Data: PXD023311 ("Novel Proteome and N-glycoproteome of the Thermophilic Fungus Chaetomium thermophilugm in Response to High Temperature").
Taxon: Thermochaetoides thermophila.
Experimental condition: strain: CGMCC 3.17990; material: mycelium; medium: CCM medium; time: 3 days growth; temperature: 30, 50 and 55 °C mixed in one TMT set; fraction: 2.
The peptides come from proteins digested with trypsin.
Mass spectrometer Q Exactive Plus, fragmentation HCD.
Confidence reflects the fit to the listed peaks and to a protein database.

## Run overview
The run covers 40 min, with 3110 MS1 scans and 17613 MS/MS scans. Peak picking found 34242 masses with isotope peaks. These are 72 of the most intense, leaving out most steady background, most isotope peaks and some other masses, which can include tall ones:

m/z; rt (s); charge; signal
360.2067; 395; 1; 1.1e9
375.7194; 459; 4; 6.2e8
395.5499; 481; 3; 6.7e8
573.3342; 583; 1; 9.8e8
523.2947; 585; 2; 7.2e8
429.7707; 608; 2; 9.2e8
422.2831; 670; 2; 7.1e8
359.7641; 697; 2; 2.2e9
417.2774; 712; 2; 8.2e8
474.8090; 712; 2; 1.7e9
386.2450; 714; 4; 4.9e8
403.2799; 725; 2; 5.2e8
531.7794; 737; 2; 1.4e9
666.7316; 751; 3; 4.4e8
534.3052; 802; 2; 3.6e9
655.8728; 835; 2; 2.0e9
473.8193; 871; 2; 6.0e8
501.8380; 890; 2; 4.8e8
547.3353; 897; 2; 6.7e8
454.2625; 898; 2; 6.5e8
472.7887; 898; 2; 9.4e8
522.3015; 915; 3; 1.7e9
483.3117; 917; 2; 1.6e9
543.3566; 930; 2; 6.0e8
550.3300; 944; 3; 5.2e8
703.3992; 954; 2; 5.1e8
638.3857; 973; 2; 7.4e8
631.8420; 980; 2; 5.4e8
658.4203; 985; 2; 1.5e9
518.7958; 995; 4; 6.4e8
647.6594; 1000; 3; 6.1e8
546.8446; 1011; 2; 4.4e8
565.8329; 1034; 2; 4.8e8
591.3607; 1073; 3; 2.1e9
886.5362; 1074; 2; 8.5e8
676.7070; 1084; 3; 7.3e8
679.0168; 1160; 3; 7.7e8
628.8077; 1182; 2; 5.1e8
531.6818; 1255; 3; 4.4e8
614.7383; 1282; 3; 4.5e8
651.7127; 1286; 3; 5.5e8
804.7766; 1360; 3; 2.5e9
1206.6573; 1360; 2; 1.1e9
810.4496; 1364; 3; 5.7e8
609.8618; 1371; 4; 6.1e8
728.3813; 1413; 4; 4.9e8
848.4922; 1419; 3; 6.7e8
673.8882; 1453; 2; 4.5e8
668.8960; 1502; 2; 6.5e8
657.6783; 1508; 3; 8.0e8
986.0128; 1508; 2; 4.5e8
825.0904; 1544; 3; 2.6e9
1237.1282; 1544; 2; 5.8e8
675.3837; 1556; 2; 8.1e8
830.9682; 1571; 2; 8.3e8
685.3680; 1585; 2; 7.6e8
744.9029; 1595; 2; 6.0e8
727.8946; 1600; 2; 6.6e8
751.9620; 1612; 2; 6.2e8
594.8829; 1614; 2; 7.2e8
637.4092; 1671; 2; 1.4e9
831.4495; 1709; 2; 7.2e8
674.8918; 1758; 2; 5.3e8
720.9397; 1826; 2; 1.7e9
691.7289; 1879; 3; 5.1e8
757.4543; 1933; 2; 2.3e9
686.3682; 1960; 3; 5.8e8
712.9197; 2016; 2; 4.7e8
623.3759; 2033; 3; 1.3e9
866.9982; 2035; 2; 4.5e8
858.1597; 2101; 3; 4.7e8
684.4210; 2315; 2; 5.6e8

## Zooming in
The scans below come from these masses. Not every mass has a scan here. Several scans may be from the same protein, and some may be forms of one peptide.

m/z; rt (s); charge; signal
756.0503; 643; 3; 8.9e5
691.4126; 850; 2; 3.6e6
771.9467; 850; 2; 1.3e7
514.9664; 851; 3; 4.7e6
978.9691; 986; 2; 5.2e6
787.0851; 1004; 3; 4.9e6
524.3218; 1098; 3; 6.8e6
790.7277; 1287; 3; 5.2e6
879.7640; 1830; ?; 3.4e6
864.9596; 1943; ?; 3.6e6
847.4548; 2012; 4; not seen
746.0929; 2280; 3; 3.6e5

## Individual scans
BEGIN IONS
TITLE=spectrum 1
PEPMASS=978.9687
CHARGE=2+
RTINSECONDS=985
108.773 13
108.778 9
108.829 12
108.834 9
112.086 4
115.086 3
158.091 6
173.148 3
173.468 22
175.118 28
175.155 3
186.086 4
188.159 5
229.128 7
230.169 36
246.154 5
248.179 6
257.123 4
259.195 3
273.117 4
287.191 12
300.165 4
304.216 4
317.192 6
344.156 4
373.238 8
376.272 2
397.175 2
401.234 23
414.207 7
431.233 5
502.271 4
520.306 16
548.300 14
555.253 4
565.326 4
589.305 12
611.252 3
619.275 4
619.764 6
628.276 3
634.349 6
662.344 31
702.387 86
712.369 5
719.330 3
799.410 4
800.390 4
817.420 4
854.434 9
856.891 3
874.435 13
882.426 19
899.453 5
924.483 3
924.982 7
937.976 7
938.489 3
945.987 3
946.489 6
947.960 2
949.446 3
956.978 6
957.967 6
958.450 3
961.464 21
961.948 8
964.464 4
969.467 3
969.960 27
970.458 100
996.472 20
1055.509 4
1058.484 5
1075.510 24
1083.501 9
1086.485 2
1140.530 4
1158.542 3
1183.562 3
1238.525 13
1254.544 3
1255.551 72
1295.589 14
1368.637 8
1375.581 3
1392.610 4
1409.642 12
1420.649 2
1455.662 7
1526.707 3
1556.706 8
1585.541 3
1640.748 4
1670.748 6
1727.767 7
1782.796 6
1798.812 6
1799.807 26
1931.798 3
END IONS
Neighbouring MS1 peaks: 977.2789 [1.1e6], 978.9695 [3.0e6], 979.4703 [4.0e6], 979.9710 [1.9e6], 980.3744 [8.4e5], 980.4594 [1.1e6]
Possible peptides: unknown

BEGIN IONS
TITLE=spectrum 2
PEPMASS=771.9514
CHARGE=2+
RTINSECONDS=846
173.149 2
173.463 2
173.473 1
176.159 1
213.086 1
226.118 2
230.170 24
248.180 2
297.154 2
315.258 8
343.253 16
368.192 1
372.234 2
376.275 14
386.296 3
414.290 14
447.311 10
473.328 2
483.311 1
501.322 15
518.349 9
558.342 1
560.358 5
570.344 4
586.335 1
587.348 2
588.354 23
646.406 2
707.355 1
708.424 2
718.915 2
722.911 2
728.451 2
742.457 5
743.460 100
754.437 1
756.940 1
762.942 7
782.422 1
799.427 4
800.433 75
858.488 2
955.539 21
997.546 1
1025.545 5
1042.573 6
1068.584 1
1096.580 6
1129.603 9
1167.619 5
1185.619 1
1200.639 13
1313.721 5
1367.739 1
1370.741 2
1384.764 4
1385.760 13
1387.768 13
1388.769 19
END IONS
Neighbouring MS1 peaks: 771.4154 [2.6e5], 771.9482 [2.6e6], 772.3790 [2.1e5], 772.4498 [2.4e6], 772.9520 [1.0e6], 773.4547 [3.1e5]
Possible peptides:
1. [TMT6plex]-LASSPDPQAAK[TMT6plex] | high, 90%
From: Pre-mRNA-splicing factor SPF27 (CTHT_0052340, G0SDM8, Chaetomium thermophilum)
Marked peaks: 213.09 = internal PD, 226.12 = internal PQ, 230.17 = cleaved tag, 297.15 = internal PQA, 315.26 = a1, 343.25 = b1, 368.19 = internal PQAA, 372.23 = y5^2+, 376.28 = y1, 386.30 = a2, 414.29 = b2, 447.31 = y2, 473.33 = a3, 483.31 = b3-H2O, 501.32 = b3, 518.35 = y3, 560.36 = a4, 570.34 = b4-H2O, 588.35 = b4, 646.41 = y4, 743.46 = y5, 762.94 = p-H2O^2+, 782.42 = b6-H2O, 800.43 = b6, 858.49 = y6, 955.54 = y7, 997.55 = a8, 1025.55 = b8, 1042.57 = y8, 1068.58 = a9, 1096.58 = b9, 1129.60 = y9, 1167.62 = b10, 1200.64 = y10

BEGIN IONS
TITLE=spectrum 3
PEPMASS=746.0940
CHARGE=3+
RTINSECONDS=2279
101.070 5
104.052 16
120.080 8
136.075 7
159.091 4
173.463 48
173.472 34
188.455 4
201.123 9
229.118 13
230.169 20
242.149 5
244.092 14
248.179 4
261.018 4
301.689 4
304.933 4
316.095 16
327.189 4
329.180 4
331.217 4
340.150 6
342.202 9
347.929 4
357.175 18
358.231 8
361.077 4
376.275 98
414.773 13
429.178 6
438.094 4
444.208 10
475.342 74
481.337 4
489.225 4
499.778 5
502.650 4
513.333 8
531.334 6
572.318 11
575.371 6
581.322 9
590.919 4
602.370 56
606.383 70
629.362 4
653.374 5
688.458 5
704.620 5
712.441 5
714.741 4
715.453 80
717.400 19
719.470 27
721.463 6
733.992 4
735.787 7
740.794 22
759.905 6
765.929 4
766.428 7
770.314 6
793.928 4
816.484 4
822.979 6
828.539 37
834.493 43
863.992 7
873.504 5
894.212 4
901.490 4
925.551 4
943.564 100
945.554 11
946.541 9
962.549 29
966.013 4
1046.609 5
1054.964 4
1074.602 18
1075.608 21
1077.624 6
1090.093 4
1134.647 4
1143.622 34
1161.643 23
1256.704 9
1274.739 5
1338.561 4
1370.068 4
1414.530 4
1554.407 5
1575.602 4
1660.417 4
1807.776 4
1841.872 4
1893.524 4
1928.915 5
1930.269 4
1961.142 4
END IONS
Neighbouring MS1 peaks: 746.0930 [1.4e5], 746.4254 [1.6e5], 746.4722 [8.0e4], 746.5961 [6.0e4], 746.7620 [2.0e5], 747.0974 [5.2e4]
Possible peptides:
1. [TMT6plex]-TLSAILDMSLQDLMVK[TMT6plex] | very high, 99%
From: Hemerythrin-like domain-containing protein (CTHT_0020880, G0S3G0, Chaetomium thermophilum)
Marked peaks: 101.07 = Imm-Q, 104.05 = Imm-M, 201.12 = internal LS, 229.12 = internal LD, 230.17 = cleaved tag, 242.15 = internal LQ, 244.09 = internal QD, 329.18 = internal SLQ, 331.22 = b1, 342.20 = internal ILD, 357.18 = internal LQD, 376.28 = y1, 444.21 = internal SLQD, 475.34 = y2, 531.33 = b3, 602.37 = b4, 606.38 = y3, 715.45 = b5, 719.47 = y4, 816.48 = y5-H2O, 828.54 = b6, 834.49 = y5, 925.55 = b7-H2O, 943.56 = b7, 962.55 = y6, 1046.61 = a8, 1074.60 = b8, 1075.61 = b8 iso1, 1143.62 = b9-H2O, 1161.64 = b9, 1256.70 = b10-H2O

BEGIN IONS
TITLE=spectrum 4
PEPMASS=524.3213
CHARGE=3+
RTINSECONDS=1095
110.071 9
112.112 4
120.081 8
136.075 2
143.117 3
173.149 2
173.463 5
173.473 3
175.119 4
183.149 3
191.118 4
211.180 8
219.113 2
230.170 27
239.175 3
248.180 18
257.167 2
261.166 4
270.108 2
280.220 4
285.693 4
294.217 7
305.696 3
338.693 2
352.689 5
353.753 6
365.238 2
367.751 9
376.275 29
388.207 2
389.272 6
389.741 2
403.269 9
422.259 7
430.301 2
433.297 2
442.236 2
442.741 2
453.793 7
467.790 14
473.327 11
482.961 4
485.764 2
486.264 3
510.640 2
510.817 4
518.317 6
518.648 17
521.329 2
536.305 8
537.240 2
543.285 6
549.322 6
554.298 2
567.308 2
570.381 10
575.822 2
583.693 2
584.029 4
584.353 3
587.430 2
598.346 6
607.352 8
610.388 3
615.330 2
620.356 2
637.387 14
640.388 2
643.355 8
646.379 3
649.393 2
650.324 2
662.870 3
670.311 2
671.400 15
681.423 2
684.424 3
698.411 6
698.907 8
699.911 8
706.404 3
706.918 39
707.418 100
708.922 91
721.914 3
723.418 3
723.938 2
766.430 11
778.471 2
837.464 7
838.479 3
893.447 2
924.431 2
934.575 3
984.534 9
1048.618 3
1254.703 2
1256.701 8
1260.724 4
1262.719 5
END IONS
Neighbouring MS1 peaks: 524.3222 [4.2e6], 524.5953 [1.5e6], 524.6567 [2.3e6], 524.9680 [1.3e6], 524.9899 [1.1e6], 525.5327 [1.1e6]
Possible peptides:
1. [TMT6plex]-K[TMT6plex]FAENFK[TMT6plex] | very high, 99%
From: LsmAD domain-containing protein (CTHT_0015730, G0S224, Chaetomium thermophilum)
Marked peaks: 120.08 = Imm-F, 230.17 = cleaved tag, 294.22 = b1^2+, 367.75 = b2^2+, 376.28 = y1, 403.27 = b3^2+, 467.79 = b4^2+, 518.32 = p-H2O^3+, 518.65 = p-NH3^3+, 587.43 = b1, 598.35 = b6^2+, 620.36 = y3-NH3, 637.39 = y3, 766.43 = y4, 837.46 = y5, 934.58 = b4, 984.53 = y6, 1048.62 = b5

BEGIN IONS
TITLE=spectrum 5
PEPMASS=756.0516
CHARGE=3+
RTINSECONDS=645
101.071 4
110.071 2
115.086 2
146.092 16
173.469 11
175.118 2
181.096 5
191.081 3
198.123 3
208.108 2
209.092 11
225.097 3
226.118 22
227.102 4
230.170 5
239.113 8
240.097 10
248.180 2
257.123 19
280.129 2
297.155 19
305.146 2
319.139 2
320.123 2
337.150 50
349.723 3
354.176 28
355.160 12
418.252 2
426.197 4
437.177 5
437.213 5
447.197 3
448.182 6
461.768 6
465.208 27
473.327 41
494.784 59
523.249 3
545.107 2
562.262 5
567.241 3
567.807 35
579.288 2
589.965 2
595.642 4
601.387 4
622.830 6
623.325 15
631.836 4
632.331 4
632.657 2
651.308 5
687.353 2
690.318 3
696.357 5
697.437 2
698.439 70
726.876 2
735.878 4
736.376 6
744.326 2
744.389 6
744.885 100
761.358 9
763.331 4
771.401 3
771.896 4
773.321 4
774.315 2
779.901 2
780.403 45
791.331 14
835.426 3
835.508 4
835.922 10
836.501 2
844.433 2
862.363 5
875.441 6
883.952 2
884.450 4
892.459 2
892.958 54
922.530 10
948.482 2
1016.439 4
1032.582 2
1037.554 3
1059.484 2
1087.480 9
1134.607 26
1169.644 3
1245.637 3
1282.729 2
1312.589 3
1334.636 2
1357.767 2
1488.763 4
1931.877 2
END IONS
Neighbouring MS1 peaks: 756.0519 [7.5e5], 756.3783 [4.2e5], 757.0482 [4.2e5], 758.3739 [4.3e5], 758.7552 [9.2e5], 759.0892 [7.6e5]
Possible peptides:
1. QPQQPQAPEQPDSHPQPK[TMT6plex] | very high, 99%
From: Uncharacterized protein (CTHT_0011520, G0S0W9, Chaetomium thermophilum)
Marked peaks: 101.07 = a1, 110.07 = Imm-H, 198.12 = a2, 208.11 = b2-H2O, 209.09 = b2-NH3, 225.10 = internal SH, 226.12 = b2, 227.10 = internal PE, 230.17 = cleaved tag, 257.12 = internal QQ, 297.16 = internal PQA, 337.15 = b3-NH3, 349.72 = y4^2+, 354.18 = b3, 355.16 = internal PEQ, 418.25 = y5^2+, 426.20 = internal QAPE, 437.18 = internal PDSH, 461.77 = y6^2+, 465.21 = b4-NH3, 473.33 = y2, 523.25 = internal PQAPE, 562.26 = b5-NH3, 567.24 = internal PEQPD, 567.81 = y8^2+, 579.29 = b5, 601.39 = y3, 622.83 = y9-H2O^2+, 623.33 = y9-NH3^2+, 631.84 = y9^2+, 651.31 = internal PQAPEQ, 687.35 = y10-H2O^2+, 690.32 = b6-NH3, 696.36 = y10^2+, 698.44 = y4, 735.88 = y11-H2O^2+, 736.38 = y11-NH3^2+, 744.89 = y11^2+, 761.36 = b7-NH3, 771.40 = y12-H2O^2+, 771.90 = y12-NH3^2+, 780.40 = y12^2+, 835.43 = y13-H2O^2+, 835.92 = y13-NH3^2+, 844.43 = y13^2+, 875.44 = b8, 883.95 = y14-H2O^2+, 884.45 = y14-NH3^2+, 892.96 = y14^2+, 922.53 = y6, 948.48 = y15-NH3^2+, 1037.55 = y7, 1134.61 = y8, 1245.64 = y9-NH3, 1488.76 = y11

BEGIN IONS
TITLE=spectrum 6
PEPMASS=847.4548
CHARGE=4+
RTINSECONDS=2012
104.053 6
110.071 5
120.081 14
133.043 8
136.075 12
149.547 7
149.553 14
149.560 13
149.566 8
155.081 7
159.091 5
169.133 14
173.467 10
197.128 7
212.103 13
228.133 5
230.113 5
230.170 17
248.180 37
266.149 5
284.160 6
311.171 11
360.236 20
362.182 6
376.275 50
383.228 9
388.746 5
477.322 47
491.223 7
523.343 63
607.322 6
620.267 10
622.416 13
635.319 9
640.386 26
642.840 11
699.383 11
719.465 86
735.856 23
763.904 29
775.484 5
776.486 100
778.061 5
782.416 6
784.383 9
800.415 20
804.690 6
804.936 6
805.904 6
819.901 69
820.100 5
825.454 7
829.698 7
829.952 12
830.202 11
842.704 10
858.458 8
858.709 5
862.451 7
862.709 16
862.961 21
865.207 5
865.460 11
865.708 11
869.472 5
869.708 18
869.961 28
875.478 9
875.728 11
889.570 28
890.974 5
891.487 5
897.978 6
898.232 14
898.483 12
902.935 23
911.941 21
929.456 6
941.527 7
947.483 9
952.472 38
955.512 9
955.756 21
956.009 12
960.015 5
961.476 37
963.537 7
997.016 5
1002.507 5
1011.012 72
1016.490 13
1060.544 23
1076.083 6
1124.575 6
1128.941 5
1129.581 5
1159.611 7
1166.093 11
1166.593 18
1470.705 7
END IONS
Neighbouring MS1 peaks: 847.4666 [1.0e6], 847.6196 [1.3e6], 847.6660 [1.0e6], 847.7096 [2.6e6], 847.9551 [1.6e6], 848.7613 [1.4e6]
Possible peptides: unknown

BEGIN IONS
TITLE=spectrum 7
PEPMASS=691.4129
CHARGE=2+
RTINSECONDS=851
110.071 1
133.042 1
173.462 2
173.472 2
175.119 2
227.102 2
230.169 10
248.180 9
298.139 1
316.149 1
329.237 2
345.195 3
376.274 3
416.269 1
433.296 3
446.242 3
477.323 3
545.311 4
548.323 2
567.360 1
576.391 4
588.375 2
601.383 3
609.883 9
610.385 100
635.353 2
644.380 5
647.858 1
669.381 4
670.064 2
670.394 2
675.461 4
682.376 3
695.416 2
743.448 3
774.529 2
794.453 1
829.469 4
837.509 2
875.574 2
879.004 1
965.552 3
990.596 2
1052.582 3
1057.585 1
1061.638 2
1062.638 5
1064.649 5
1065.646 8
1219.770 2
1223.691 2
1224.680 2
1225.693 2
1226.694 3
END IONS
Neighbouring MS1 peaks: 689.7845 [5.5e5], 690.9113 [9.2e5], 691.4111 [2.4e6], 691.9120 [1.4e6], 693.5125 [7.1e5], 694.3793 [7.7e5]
Possible peptides:
1. [TMT6plex]-VSPPVQQQLR picked at isotope +1 | low, 55%
2. anything else | low, 45%
From: Phosphatase PP2A regulatory subunit A/Splicing factor 3B subunit 1-like HEAT repeat domain-containing protein (CTHT_0026380, G0S6I9, Chaetomium thermophilum), if the peptide is right
Marked peaks: 175.12 = y1, 230.17 = cleaved tag, 329.24 = b1, 416.27 = b2, 837.51 = b6, 965.55 = b7, 1052.58 = y9

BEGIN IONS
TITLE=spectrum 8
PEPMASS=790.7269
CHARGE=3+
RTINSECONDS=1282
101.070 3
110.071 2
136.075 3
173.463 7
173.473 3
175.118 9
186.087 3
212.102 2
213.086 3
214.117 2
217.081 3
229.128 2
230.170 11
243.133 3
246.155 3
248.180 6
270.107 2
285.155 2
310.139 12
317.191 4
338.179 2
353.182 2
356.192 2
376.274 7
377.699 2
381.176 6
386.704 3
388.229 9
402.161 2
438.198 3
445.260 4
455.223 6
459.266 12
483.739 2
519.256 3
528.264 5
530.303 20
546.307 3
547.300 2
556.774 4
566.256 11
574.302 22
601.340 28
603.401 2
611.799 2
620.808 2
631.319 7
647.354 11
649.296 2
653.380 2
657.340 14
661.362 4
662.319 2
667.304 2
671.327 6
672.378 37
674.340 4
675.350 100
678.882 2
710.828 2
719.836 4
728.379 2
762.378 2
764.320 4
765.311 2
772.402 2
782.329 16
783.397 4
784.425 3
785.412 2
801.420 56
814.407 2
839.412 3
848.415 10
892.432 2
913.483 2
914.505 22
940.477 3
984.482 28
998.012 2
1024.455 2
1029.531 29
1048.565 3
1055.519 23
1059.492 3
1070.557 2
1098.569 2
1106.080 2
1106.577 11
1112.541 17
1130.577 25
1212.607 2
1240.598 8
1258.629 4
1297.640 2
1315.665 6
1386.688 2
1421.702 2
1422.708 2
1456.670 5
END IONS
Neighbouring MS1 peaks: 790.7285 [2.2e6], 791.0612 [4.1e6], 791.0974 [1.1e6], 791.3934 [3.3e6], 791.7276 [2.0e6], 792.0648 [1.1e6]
Possible peptides:
1. [TMT6plex]-SQETPPDAGQTDIEAAAAAAAR | very high, 99%
From: C2H2-type domain-containing protein (CTHT_0009320, G0S0A4, Chaetomium thermophilum)
Marked peaks: 101.07 = Imm-Q, 175.12 = y1, 186.09 = internal GQ, 213.09 = internal PD, 214.12 = internal AAA, 217.08 = internal TD, 229.13 = y2-NH3, 230.17 = cleaved tag, 243.13 = internal IE, 246.16 = y2, 285.16 = internal AAAA, 310.14 = internal PPD, 317.19 = y3, 381.18 = internal PPDA, 388.23 = y4, 402.16 = internal GQTD, 438.20 = internal PPDAG, 445.26 = b2, 459.27 = y5, 530.30 = y6, 546.31 = a3, 566.26 = internal PPDAGQ, 574.30 = b3, 601.34 = y7, 647.35 = a4, 657.34 = b4-H2O, 672.38 = y8, 675.35 = b4, 772.40 = b5, 801.42 = y9, 839.41 = y18-H2O^2+, 848.42 = y18^2+, 914.51 = y10, 984.48 = b7, 1029.53 = y11, 1055.52 = b8, 1112.54 = b9, 1130.58 = y12, 1212.61 = a10, 1240.60 = b10, 1258.63 = y13, 1297.64 = y14-H2O, 1315.67 = y14, 1386.69 = y15, 1456.67 = b12

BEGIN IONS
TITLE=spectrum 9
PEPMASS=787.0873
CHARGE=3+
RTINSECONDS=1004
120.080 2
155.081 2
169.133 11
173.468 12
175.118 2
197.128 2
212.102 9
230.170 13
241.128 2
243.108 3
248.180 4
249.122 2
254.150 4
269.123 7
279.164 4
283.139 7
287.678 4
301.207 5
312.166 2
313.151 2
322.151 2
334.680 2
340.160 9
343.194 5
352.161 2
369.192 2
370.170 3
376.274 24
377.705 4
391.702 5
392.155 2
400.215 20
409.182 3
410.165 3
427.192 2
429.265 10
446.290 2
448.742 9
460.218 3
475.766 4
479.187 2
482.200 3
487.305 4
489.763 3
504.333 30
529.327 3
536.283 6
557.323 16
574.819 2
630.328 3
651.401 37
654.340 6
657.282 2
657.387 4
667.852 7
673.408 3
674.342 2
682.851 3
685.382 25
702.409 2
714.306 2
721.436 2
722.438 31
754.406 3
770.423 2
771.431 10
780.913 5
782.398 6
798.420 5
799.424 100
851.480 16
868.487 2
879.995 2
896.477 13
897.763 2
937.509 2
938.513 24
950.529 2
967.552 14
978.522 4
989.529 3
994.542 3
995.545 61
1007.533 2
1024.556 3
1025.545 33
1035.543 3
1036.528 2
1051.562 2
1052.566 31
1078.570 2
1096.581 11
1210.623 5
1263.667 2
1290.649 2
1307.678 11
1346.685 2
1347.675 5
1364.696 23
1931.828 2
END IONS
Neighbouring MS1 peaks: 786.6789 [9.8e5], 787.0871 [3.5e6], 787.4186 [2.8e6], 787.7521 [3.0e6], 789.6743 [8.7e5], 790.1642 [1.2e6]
Possible peptides:
1. [TMT6plex]-AQQQNPVGPNASSEAFQK[TMT6plex] | very high, 99%
From: Uncharacterized protein (CTHT_0011520, G0S0W9, Chaetomium thermophilum)
Marked peaks: 120.08 = Imm-F, 155.08 = internal GP, 169.13 = internal PV-CO, 197.13 = internal PV, 212.10 = internal NP, 230.17 = cleaved tag, 243.11 = internal QN, 254.15 = internal PVG, 269.12 = internal GPN, 283.14 = internal PNA, 301.21 = b1, 340.16 = internal QNP, 370.17 = internal PNAS, 376.27 = y1, 429.27 = b2, 487.31 = y2-NH3, 504.33 = y2, 529.33 = a3, 536.28 = internal PVGPNA, 557.32 = b3, 651.40 = y3, 654.34 = y10^2+, 657.39 = a4, 674.34 = y11-NH3^2+, 682.85 = y11^2+, 685.38 = b4, 722.44 = y4, 771.43 = a5, 780.91 = y13^2+, 782.40 = b5-NH3, 799.42 = b5, 851.48 = y5, 868.49 = a6, 896.48 = b6, 938.51 = y6, 967.55 = a7, 978.52 = b7-NH3, 995.55 = b7, 1007.53 = y7-H2O, 1025.55 = y7, 1035.54 = b8-NH3, 1052.57 = b8, 1078.57 = y8-H2O, 1096.58 = y8, 1210.62 = y9, 1263.67 = b10, 1290.65 = y10-NH3, 1307.68 = y10, 1346.69 = y11-H2O, 1347.68 = y11-NH3, 1364.70 = y11

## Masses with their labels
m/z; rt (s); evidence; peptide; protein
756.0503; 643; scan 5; QPQQPQAPEQPDSHPQPK[TMT6plex]; Uncharacterized protein (G0S0W9)
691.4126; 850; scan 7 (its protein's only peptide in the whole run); [TMT6plex]-VSPPVQQQLR picked at isotope +1 (uncertain); Phosphatase PP2A regulatory subunit A/Splicing factor 3B subunit 1-like HEAT repeat domain-containing protein (G0S6I9), if the peptide is right (rests on one peptide)
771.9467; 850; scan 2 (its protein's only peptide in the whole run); [TMT6plex]-LASSPDPQAAK[TMT6plex]; Pre-mRNA-splicing factor SPF27 (G0SDM8) (rests on one peptide)
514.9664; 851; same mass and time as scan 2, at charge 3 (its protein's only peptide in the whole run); [TMT6plex]-LASSPDPQAAK[TMT6plex]; Pre-mRNA-splicing factor SPF27 (G0SDM8) (rests on one peptide)
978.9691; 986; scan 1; unlabelled; -
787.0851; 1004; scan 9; [TMT6plex]-AQQQNPVGPNASSEAFQK[TMT6plex]; Uncharacterized protein (G0S0W9)
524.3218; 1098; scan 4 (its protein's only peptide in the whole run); [TMT6plex]-K[TMT6plex]FAENFK[TMT6plex]; LsmAD domain-containing protein (G0S224) (rests on one peptide)
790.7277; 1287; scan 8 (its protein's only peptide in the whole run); [TMT6plex]-SQETPPDAGQTDIEAAAAAAAR; C2H2-type domain-containing protein (G0S0A4) (rests on one peptide)
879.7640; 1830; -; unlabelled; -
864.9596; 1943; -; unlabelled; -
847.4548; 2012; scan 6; unlabelled; -
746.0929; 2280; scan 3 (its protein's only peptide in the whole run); [TMT6plex]-TLSAILDMSLQDLMVK[TMT6plex]; Hemerythrin-like domain-containing protein (G0S3G0) (rests on one peptide)

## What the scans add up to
- Scans 5 and 9: 2 peptides of Uncharacterized protein (CTHT_0011520, G0S0W9, Chaetomium thermophilum). These scans cover residues 376-393 and 683-700 of its 1990 residues.